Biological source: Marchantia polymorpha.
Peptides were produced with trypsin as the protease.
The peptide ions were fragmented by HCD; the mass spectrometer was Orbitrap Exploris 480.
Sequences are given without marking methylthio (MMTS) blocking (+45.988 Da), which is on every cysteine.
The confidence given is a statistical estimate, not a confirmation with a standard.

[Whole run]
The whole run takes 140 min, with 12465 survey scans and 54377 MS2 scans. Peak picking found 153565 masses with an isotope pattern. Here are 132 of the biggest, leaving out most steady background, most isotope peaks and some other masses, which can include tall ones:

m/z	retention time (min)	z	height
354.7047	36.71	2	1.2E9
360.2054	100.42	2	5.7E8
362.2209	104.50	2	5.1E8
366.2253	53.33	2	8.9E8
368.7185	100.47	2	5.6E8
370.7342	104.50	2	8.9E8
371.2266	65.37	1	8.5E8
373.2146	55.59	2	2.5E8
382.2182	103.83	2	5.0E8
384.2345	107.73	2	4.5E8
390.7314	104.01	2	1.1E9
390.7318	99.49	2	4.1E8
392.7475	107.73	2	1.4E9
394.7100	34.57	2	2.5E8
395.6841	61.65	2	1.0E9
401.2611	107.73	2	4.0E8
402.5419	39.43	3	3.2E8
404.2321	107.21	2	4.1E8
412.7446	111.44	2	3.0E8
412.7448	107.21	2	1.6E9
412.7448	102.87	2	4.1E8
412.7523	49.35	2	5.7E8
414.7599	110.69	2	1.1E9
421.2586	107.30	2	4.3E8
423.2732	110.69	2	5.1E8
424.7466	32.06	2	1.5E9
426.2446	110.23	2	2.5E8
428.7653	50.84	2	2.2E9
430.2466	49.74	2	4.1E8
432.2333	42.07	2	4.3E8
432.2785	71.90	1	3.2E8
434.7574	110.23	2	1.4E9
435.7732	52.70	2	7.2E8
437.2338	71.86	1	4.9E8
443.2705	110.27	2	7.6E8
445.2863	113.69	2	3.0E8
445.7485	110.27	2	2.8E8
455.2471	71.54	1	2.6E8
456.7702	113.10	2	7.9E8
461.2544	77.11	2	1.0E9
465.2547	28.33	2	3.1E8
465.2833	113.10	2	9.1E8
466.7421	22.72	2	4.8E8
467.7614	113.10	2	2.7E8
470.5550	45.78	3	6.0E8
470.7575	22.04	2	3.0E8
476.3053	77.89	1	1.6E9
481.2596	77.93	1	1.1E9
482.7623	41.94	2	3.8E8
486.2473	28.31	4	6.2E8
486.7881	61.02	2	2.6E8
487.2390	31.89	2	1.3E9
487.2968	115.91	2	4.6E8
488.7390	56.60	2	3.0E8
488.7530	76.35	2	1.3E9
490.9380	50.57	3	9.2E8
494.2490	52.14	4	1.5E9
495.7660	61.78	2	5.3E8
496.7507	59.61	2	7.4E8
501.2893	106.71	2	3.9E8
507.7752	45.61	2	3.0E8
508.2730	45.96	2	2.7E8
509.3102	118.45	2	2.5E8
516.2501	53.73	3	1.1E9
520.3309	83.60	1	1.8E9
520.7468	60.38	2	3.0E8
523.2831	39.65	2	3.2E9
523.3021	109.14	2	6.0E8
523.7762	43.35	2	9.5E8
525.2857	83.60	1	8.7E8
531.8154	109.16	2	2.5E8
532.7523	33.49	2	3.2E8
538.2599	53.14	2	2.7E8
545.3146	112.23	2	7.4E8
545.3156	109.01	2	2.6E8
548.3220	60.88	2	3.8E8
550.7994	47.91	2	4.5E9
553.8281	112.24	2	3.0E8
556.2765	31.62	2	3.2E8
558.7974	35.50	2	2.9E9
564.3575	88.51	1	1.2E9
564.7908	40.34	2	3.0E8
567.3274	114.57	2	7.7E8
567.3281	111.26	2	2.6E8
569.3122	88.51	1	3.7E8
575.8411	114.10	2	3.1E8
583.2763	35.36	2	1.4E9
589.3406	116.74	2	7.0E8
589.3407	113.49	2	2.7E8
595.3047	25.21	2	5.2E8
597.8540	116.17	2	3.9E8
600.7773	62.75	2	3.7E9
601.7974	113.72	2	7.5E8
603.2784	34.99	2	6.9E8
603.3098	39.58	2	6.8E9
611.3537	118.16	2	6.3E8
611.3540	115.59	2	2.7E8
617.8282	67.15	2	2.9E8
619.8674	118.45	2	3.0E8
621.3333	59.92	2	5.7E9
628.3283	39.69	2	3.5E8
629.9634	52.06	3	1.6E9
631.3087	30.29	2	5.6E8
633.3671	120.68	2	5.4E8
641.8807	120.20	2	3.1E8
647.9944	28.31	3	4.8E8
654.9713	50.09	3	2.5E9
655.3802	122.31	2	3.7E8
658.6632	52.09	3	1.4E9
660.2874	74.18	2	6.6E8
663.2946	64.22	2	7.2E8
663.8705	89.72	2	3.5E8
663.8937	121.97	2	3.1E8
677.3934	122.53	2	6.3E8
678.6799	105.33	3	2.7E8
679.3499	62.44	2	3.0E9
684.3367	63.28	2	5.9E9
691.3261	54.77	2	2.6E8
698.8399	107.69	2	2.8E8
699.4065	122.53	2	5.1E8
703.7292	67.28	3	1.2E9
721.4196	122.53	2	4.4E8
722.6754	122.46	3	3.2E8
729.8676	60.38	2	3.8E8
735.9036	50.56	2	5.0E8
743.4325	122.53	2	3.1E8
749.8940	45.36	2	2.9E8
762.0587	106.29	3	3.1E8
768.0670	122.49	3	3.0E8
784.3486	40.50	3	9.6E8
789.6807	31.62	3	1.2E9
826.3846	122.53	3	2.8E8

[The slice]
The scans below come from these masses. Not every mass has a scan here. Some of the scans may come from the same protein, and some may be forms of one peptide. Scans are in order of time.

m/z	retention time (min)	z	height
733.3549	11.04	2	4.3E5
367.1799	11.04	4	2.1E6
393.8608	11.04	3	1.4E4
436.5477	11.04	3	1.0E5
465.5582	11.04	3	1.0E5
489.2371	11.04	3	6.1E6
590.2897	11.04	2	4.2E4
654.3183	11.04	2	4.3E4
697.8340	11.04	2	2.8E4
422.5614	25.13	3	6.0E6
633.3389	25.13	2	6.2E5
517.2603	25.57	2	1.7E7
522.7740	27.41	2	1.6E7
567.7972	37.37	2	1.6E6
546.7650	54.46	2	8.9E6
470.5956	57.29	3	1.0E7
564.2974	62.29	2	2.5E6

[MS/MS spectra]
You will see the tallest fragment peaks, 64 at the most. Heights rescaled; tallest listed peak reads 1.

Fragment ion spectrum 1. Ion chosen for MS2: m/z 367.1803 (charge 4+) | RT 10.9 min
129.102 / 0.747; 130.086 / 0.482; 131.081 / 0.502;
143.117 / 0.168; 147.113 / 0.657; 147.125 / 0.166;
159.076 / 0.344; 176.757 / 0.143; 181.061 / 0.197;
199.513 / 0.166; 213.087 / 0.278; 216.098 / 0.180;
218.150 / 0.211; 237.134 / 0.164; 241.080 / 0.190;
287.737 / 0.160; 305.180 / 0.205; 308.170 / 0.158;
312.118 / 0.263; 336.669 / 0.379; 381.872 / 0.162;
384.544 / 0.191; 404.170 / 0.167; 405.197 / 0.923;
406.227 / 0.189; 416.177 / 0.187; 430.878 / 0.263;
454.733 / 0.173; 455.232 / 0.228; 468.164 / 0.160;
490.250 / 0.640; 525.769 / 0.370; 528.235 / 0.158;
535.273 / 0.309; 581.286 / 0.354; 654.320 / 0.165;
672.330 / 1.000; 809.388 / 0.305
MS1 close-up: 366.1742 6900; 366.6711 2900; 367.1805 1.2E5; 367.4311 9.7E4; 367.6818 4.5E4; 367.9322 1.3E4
Ranked matches: {"ASQEAAVHHETSAK": "secure, 99%"}
From: Uncharacterized protein (AXG93_3256s1110, A0A176VM78)
Peak assignments: 672.330 y6; 405.197 y7²⁺; 129.102 y1-H2O; 147.113 y1; 490.250 y9²⁺; 131.081 a2; 130.086 y1-NH3; 336.669 y6²⁺; 525.769 y10²⁺; 581.286 y11-H2O²⁺; 159.076 b2; 535.273 y5; 809.388 y7; 218.150 y2; 305.180 y3; 406.227 y4; 416.177 b4; 216.098 SQ internal; 454.733 y8²⁺; 404.170 HHE internal; 654.320 y12²⁺; 237.134 VH internal; 308.170 AVH internal

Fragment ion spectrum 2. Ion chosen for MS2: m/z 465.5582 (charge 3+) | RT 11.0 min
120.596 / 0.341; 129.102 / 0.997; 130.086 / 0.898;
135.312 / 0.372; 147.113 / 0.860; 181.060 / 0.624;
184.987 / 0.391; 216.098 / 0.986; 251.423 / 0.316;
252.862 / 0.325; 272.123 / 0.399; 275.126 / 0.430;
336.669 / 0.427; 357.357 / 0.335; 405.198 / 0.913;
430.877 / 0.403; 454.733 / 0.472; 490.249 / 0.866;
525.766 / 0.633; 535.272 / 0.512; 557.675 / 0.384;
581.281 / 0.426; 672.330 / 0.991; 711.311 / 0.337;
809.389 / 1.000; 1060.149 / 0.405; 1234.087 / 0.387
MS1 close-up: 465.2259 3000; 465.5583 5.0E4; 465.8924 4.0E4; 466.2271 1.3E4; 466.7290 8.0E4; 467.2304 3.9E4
Relative to scan 1, the neutral mass is about 71.04 Da lighter. The two peak together, so the shorter may have broken off the longer in the ion source. Recurring here: that scan's y5, y6, y6²⁺, y7, y7²⁺, y8²⁺, y9²⁺ and y10²⁺.
Ranked matches: {"SQEAAVHHETSAK": "secure, 99%"}
From: Uncharacterized protein (AXG93_3256s1110, A0A176VM78)
Peak assignments: 809.389 y7; 129.102 y1-H2O; 672.330 y6; 216.098 b2; 405.198 y7²⁺; 130.086 y1-NH3; 490.249 y9²⁺; 147.113 y1; 525.766 y10²⁺; 535.272 y5; 454.733 y8²⁺; 275.126 HH internal; 336.669 y6²⁺; 581.281 y11-H2O²⁺; 272.123 EAA internal

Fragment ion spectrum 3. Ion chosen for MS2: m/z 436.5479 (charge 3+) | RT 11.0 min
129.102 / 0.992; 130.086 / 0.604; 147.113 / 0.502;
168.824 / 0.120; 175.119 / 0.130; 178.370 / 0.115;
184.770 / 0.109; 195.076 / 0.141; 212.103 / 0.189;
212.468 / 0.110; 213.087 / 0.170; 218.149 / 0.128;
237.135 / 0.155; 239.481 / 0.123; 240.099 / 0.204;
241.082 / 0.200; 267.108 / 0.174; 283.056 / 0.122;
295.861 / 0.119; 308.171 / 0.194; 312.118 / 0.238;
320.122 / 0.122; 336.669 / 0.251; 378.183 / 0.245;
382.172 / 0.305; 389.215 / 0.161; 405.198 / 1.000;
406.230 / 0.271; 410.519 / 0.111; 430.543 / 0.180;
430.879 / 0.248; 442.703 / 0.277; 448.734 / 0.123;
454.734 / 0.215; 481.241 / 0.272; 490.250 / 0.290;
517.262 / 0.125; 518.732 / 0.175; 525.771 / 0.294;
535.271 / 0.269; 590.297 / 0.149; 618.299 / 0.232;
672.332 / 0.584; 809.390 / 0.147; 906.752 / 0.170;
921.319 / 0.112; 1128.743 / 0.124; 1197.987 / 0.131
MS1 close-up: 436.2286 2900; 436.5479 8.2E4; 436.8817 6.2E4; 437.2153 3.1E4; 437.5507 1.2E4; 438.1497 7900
Relative to scan 2, this peptide measures about 87.03 Da lighter. The two peak together, so the shorter may have broken off the longer in the ion source. Shared peaks include scan 2's y5, y6, y6²⁺, y7, y7²⁺, y8²⁺, y9²⁺ and y10²⁺.
Ranked matches: {"QEAAVHHETSAK": "secure, 99%"}
From: Uncharacterized protein (AXG93_3256s1110, A0A176VM78)
Peak assignments: 405.198 y7²⁺; 129.102 y1-H2O; 130.086 y1-NH3; 672.332 y6; 147.113 y1; 382.172 b4-H2O; 525.771 y10²⁺; 490.250 y9²⁺; 442.703 b8-H2O²⁺; 481.241 b5-H2O; 406.230 y4; 535.271 y5; 336.669 y6²⁺; 430.879 precursor-NH3³⁺; 378.183 b7-H2O²⁺; 312.118 b3-NH3; 618.299 b6-H2O; 454.734 y8²⁺; 240.099 b2-H2O; 241.082 b2-NH3; 308.171 AVH internal; 430.543 precursor-H2O³⁺; 267.108 HE internal; 237.135 VH internal; 590.297 y11²⁺; 809.390 y7; 218.149 y2; 517.262 y5-H2O

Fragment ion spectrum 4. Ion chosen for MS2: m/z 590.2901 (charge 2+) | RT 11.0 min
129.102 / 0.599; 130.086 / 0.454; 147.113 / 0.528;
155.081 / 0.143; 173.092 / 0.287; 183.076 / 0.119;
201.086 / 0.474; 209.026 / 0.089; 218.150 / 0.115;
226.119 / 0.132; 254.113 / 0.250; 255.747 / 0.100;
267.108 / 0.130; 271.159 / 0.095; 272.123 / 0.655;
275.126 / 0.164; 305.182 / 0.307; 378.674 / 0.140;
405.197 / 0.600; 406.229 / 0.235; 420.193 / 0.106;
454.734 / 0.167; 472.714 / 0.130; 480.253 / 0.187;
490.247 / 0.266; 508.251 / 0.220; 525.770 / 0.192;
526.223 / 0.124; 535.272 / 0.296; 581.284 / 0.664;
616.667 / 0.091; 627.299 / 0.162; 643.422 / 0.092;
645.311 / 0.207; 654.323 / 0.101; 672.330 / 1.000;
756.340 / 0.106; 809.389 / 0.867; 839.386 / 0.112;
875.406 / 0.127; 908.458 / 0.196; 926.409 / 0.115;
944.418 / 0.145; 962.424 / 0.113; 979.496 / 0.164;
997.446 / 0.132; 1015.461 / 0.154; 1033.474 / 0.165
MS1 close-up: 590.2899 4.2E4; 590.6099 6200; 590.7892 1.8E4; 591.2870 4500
Compared with scan 3, this peptide measures about 128.06 Da lighter. The two peak together, so the shorter may have broken off the longer in the ion source. Shared peaks include that scan's y4, y5, y6, y7, y7²⁺, y8²⁺, y9²⁺ and y10²⁺.
Ranked matches: {"EAAVHHETSAK": "secure, 99%"}
From: Uncharacterized protein (AXG93_3256s1110, A0A176VM78)
Peak assignments: 672.330 y6; 809.389 y7; 581.284 precursor-H2O²⁺; 272.123 b3; 405.197 y7²⁺; 129.102 y1-H2O; 147.113 y1; 201.086 b2; 130.086 y1-NH3; 305.182 y3; 535.272 y5; 173.092 a2; 490.247 y9²⁺; 254.113 b3-H2O; 406.229 y4; 508.251 b5; 645.311 b6; 908.458 y8; 525.770 y10²⁺; 480.253 a5; 454.734 y8²⁺; 1033.474 b10; 275.126 HH internal; 979.496 y9; 627.299 b6-H2O; 1015.461 b10-H2O; 944.418 b9-H2O; 378.674 b7-H2O²⁺; 267.108 HE internal; 472.714 b9-H2O²⁺; 875.406 b8; 183.076 b2-H2O; 218.150 y2; 962.424 b9; 756.340 b7-H2O; 654.323 y6-H2O

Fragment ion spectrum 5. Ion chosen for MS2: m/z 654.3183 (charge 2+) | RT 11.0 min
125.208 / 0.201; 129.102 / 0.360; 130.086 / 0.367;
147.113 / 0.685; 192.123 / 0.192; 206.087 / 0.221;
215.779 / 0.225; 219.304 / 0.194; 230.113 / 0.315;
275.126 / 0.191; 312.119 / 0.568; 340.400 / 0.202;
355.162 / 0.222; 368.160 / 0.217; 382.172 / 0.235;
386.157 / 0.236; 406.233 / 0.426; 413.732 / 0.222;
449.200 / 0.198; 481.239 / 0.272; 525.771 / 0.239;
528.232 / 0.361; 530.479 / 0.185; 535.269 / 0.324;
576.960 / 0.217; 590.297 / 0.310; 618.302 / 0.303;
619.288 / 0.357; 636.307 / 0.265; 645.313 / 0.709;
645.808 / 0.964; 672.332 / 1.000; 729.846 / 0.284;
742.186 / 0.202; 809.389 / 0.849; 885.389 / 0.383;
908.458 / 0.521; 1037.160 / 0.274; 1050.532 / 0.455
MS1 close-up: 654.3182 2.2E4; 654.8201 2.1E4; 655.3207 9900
The same neutral mass as scan 3, in a different charge state and at about the same time. Shared peaks include scan 3's y1, y4, y5, y6, y7, y10²⁺ and y11²⁺.
Ranked matches: {"QEAAVHHETSAK": "secure, 99%"}
From: Uncharacterized protein (AXG93_3256s1110, A0A176VM78)
Peak assignments: 672.332 y6; 645.808 precursor-NH3²⁺; 809.389 y7; 645.313 precursor-H2O²⁺; 147.113 y1; 312.119 b3-NH3; 908.458 y8; 1050.532 y10; 406.233 y4; 885.389 b8-NH3; 130.086 y1-NH3; 129.102 y1-H2O; 619.288 b6-NH3; 535.269 y5; 230.113 a2; 590.297 y11²⁺; 618.302 b6-H2O; 481.239 b5-H2O; 636.307 b6; 525.771 y10²⁺; 382.172 b4-H2O; 275.126 HH internal

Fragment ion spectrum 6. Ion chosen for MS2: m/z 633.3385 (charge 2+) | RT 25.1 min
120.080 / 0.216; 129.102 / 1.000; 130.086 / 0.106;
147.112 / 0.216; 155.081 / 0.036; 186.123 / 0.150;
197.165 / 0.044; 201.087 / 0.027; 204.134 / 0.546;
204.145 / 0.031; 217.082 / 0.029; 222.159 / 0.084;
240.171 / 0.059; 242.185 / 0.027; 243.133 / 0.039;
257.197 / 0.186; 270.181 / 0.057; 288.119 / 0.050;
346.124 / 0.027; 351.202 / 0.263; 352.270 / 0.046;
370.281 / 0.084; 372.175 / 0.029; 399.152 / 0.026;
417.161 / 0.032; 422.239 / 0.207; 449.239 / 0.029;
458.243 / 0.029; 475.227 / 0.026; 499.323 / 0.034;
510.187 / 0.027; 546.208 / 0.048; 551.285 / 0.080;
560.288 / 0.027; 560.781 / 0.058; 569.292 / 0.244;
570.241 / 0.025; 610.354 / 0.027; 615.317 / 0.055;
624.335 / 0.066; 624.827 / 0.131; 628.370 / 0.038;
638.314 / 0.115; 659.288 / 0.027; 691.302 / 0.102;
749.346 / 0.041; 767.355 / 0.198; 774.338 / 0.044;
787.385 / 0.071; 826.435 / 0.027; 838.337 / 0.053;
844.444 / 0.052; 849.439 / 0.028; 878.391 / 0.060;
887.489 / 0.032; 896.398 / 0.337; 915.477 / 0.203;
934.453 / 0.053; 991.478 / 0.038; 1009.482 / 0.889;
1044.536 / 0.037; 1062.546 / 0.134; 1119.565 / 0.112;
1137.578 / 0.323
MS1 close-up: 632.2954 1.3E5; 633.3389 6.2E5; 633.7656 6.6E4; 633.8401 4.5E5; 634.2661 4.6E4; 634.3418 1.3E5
Ranked matches: {"KKLEESEAFGK": "secure, 99%"}
From: Uncharacterized protein (AXG93_3256s1110, A0A176VM78)
Peak assignments: 129.102 y1-H2O; 1009.482 y9; 204.134 y2; 896.398 y8; 1137.578 y10; 351.202 y3; 569.292 y10²⁺; 120.080 F immonium; 147.112 y1; 422.239 y4; 915.477 b8; 767.355 y7; 257.197 b2; 186.123 y2-H2O; 1062.546 b9; 624.827 precursor-NH3²⁺; 638.314 y6; 1119.565 b10; 130.086 y1-NH3; 370.281 b3; 551.285 y5; 624.335 precursor-H2O²⁺; 878.391 y8-H2O; 240.171 b2-NH3; 560.781 y10-NH3²⁺; 844.444 b7; 288.119 SEA internal; 352.270 b3-H2O; 749.346 y7-H2O; 243.133 LE internal; 628.370 b5; 991.478 y9-H2O; 1044.536 b9-H2O; 499.323 b4; 417.161 ESEA internal; 217.082 ES internal; 458.243 b8²⁺; 372.175 LEE internal; 449.239 b8-H2O²⁺; 560.288 b10²⁺; 201.087 EA internal; 242.185 KL internal; 826.435 b7-H2O; 346.124 EES internal; 610.354 b5-H2O

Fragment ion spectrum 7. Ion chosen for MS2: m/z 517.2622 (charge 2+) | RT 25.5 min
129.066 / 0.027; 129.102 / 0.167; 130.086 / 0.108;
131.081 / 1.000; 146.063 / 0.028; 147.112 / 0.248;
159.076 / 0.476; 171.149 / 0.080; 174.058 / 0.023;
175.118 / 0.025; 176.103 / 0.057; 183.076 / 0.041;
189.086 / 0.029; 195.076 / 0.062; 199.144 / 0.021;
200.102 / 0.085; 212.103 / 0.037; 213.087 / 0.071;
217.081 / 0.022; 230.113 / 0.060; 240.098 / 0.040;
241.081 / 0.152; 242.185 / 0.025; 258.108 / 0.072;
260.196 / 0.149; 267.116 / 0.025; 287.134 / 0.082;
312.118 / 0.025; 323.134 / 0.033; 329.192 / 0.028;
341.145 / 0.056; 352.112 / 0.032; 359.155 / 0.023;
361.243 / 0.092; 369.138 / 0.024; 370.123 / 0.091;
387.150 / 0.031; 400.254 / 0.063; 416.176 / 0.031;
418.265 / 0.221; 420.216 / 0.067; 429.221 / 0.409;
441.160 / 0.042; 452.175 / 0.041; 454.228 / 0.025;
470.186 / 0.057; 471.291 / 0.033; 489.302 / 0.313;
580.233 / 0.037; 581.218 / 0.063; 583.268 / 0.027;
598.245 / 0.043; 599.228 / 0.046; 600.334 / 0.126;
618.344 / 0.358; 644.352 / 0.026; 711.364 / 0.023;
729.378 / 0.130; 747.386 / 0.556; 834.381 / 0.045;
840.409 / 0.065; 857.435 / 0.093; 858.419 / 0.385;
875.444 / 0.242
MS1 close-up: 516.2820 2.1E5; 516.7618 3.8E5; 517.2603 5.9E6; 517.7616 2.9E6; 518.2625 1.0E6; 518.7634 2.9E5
Ranked matches: {"SAQEEAGTLK": "secure, 99%"}
From: Uncharacterized protein (AXG93_3256s1110, A0A176VM78)
Peak assignments: 131.081 a2; 747.386 y7; 159.076 b2; 429.221 y8-H2O²⁺; 858.419 y8-NH3; 618.344 y6; 489.302 y5; 147.112 y1; 875.444 y8; 418.265 y4; 129.102 y1-H2O; 260.196 y2; 729.378 y7-H2O; 600.334 y6-H2O; 130.086 y1-NH3; 857.435 y8-H2O; 361.243 y3; 200.102 AQ internal; 287.134 b3; 258.108 QE internal; 400.254 y4-H2O; 230.113 AGT internal; 599.228 b6-NH3; 598.245 b6-H2O; 240.098 QE-H2O internal; 212.103 AGT-H2O internal; 471.291 y5-H2O; 387.150 QEE internal; 416.176 b4; 129.066 AG internal; 242.185 y2-H2O; 369.138 QEE-H2O internal; 359.155 EAGT internal

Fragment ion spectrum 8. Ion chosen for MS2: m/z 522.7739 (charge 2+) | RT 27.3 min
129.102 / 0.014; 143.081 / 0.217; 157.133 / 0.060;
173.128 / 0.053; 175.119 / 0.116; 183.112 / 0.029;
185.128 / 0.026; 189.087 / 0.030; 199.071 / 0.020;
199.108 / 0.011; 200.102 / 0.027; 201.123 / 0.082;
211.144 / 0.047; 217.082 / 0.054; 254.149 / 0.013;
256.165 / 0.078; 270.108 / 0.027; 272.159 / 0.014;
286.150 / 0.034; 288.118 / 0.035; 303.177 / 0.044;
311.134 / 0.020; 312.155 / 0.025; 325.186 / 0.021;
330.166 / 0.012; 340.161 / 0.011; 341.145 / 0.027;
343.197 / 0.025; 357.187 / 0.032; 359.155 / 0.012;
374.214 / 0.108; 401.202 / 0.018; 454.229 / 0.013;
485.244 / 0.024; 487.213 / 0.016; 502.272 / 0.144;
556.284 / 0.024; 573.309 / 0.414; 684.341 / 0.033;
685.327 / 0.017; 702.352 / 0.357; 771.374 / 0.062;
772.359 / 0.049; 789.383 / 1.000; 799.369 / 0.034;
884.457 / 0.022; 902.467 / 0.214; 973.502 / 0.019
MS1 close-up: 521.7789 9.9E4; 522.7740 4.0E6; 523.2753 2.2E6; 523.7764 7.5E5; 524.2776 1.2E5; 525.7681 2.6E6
Ranked matches: {"AALSEAQAQR": "secure, 99%"}
From: Uncharacterized protein (AXG93_3256s1110, A0A176VM78)
Peak assignments: 789.383 y7; 573.309 y5; 702.352 y6; 143.081 b2; 902.467 y8; 502.272 y4; 175.119 y1; 374.214 y3; 201.123 LS internal; 256.165 b3; 771.374 y7-H2O; 157.133 AL-CO internal; 217.082 SE internal; 173.128 LS-CO internal; 772.359 y7-NH3; 303.177 y2; 288.118 SEA internal; 286.150 y2-NH3; 684.341 y6-H2O; 357.187 y3-NH3; 189.087 SE-CO internal; 183.112 LS-H2O internal; 200.102 AQ internal; 270.108 SEA-H2O internal; 185.128 AL internal; 343.197 b4; 312.155 LSE-H2O internal; 556.284 y5-NH3; 485.244 y4-NH3; 884.457 y8-H2O; 325.186 b4-H2O; 199.071 SE-H2O internal; 973.502 y9; 401.202 ALSE internal; 685.327 y6-NH3; 272.159 ALS internal; 454.229 b5-H2O; 254.149 ALS-H2O internal; 330.166 LSE internal

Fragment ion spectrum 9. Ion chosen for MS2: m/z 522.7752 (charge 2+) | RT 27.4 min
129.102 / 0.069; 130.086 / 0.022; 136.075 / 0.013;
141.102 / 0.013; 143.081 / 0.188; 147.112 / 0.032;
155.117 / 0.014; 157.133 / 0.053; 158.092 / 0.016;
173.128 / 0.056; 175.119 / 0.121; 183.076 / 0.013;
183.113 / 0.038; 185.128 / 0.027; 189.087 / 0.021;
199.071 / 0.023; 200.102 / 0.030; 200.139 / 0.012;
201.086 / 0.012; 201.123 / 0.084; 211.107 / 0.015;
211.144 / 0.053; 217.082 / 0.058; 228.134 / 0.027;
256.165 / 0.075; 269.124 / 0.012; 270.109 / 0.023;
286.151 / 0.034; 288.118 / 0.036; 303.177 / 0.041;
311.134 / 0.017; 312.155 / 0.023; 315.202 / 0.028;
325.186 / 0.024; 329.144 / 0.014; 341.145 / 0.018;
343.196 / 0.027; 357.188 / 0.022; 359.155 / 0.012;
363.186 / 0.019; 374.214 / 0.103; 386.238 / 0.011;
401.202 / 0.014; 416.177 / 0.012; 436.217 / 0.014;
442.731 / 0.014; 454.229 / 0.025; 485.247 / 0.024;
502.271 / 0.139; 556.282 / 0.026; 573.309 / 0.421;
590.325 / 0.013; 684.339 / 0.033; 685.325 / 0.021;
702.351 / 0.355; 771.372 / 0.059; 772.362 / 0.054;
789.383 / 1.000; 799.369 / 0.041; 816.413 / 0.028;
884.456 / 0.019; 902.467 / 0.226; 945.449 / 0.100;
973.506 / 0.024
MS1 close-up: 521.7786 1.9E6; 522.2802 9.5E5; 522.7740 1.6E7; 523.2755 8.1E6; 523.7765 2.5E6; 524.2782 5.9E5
The same precursor as scan 8 and at about the same time. Shared peaks include that scan's y2, y3, y4, y5, y6, y7, y8 and y9.
Ranked matches: {"AALSEAQAQR": "secure, 99%"}
From: Uncharacterized protein (AXG93_3256s1110, A0A176VM78)
Peak assignments: 789.383 y7; 573.309 y5; 702.351 y6; 902.467 y8; 143.081 b2; 502.271 y4; 175.119 y1; 374.214 y3; 201.123 LS internal; 256.165 b3; 771.372 y7-H2O; 217.082 SE internal; 173.128 LS-CO internal; 772.362 y7-NH3; 157.133 AL-CO internal; 303.177 y2; 183.113 LS-H2O internal; 288.118 SEA internal; 286.151 y2-NH3; 684.339 y6-H2O; 200.102 AQ internal; 315.202 a4; 343.196 b4; 185.128 AL internal; 556.282 y5-NH3; 454.229 b5-H2O; 973.506 y9; 325.186 b4-H2O; 485.247 y4-NH3; 199.071 SE-H2O internal; 270.109 SEA-H2O internal; 357.188 y3-NH3; 685.325 y6-NH3; 189.087 SE-CO internal; 884.456 y8-H2O; 311.134 EAQ-H2O internal; 158.092 y1-NH3; 329.144 EAQ internal; 442.731 y8-H2O²⁺; 401.202 ALSE internal; 183.076 EA-H2O internal; 416.177 SEAQ internal; 201.086 EA internal

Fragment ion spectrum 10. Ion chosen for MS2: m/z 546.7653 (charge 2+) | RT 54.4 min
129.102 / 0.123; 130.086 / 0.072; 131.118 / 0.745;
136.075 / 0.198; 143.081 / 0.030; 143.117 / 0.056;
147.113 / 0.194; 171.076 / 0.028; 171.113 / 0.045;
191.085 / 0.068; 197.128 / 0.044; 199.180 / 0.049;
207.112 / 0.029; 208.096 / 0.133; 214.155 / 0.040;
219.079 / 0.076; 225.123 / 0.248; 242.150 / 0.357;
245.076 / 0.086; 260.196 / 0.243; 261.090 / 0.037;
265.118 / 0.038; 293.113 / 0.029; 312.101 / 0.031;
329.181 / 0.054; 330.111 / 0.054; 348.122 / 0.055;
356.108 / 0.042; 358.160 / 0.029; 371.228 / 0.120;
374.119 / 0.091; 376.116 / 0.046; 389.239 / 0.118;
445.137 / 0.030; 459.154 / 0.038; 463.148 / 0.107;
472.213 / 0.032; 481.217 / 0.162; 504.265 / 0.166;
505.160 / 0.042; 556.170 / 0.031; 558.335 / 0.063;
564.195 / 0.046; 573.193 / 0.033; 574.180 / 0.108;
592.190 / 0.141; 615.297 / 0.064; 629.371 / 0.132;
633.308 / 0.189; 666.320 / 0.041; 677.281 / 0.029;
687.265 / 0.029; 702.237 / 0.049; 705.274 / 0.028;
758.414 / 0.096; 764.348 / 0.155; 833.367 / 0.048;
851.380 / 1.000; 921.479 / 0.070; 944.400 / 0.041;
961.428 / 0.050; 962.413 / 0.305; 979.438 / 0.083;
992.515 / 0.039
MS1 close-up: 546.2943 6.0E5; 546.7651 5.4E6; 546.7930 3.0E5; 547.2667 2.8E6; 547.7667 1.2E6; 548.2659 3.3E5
Ranked matches: {"LQSMEDELK": "secure, 99%"}
From: Uncharacterized protein (AXG93_3256s1110, A0A176VM78)
Peak assignments: 851.380 y7; 242.150 b2; 962.413 y8-NH3; 225.123 b2-NH3; 260.196 y2; 147.113 y1; 633.308 y5; 504.265 y4; 481.217 y8-H2O²⁺; 764.348 y6; 129.102 y1-H2O; 371.228 y3-H2O; 389.239 y3; 463.148 SMED internal; 374.119 EDE internal; 245.076 ED internal; 979.438 y8; 219.079 SM internal; 130.086 y1-NH3; 191.085 SM-CO internal; 615.297 y5-H2O; 348.122 SME internal; 330.111 SME-H2O internal; 329.181 b3; 961.428 y8-H2O; 833.367 y7-H2O; 376.116 MED internal; 356.108 EDE-H2O internal; 505.160 MEDE internal; 214.155 a2; 261.090 ME internal; 687.265 b6-NH3; 358.160 DEL internal
Likely interfering peptide: VAYEAALQAR (2+, m/z 546.29): 171.113 b2; 558.335 y5; 629.371 y6; 758.414 y7; 921.479 y8; 992.515 y9

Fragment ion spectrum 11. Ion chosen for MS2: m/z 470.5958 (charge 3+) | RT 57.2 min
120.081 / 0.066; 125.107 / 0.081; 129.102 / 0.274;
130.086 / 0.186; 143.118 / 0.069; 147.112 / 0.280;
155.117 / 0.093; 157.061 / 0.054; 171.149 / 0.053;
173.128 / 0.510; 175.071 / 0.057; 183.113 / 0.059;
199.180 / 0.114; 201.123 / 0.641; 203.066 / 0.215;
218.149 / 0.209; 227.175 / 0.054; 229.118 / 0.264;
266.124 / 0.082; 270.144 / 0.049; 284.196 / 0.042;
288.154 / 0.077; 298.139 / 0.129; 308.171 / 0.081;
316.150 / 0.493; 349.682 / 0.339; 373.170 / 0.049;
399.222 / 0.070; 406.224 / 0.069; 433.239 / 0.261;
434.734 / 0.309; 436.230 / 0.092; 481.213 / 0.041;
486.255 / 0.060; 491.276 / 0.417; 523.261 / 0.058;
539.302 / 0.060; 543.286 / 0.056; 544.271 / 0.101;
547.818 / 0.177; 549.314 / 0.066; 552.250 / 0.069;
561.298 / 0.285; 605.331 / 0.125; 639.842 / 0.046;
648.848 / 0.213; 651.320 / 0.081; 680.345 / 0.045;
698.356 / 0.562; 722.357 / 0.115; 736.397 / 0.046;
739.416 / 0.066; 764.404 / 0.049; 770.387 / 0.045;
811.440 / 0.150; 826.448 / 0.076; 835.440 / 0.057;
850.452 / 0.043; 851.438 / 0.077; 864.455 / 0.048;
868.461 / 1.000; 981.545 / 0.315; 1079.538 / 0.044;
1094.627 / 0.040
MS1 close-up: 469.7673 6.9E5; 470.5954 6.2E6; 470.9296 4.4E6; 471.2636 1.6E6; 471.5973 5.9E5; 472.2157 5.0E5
Ranked matches: {"LSDLLGLHQSQAK": "secure, 99%"}
From: Uncharacterized protein (AXG93_3256s1110, A0A176VM78)
Peak assignments: 868.461 y8; 201.123 b2; 698.356 y6; 173.128 a2; 316.150 b3; 491.276 y9²⁺; 349.682 y6²⁺; 981.545 y9; 434.734 y8²⁺; 561.298 y5; 147.112 y1; 129.102 y1-H2O; 229.118 DL internal; 433.239 y4; 203.066 SD internal; 648.848 y12²⁺; 218.149 y2; 130.086 y1-NH3; 547.818 y10²⁺; 811.440 y7; 298.139 b3-H2O; 605.331 y11²⁺; 199.180 LL-CO internal; 544.271 y5-NH3; 436.230 GLHQ internal; 266.124 HQ internal; 308.171 GLH internal; 851.438 y8-NH3; 288.154 a3; 399.222 DLLG internal; 406.224 y7²⁺; 539.302 y10-NH3²⁺; 183.113 b2-H2O; 175.071 SD-CO internal; 543.286 y5-H2O; 227.175 LL internal; 639.842 y12-H2O²⁺; 680.345 y6-H2O; 850.452 y8-H2O; 284.196 LLG internal; 481.213 HQSQ internal; 1094.627 y10

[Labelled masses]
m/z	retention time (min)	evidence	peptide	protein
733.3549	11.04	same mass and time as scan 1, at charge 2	ASQEAAVHHETSAK	Uncharacterized protein (A0A176VM78)
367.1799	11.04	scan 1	ASQEAAVHHETSAK	Uncharacterized protein (A0A176VM78)
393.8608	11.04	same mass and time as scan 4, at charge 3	EAAVHHETSAK	Uncharacterized protein (A0A176VM78)
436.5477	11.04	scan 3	QEAAVHHETSAK	Uncharacterized protein (A0A176VM78)
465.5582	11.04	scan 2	SQEAAVHHETSAK	Uncharacterized protein (A0A176VM78)
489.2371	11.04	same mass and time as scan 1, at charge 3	ASQEAAVHHETSAK	Uncharacterized protein (A0A176VM78)
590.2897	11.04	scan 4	EAAVHHETSAK	Uncharacterized protein (A0A176VM78)
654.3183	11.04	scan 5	QEAAVHHETSAK	Uncharacterized protein (A0A176VM78)
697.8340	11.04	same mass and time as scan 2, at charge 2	SQEAAVHHETSAK	Uncharacterized protein (A0A176VM78)
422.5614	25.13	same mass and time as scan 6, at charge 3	KKLEESEAFGK	Uncharacterized protein (A0A176VM78)
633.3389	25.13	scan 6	KKLEESEAFGK	Uncharacterized protein (A0A176VM78)
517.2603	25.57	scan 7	SAQEEAGTLK	Uncharacterized protein (A0A176VM78)
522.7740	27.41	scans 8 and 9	AALSEAQAQR	Uncharacterized protein (A0A176VM78)
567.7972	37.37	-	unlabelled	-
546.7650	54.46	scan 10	LQSMEDELK	Uncharacterized protein (A0A176VM78)
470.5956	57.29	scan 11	LSDLLGLHQSQAK	Uncharacterized protein (A0A176VM78)
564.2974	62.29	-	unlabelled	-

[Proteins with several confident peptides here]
- Scans 1, 2, 3, 4, 5, 6, 7, 8, 9, 10 and 11: 9 peptides of Uncharacterized protein (AXG93_3256s1110, A0A176VM78). These scans cover residues 871-884, 893-925, 939-947 and 979-989 of its 1312 residues.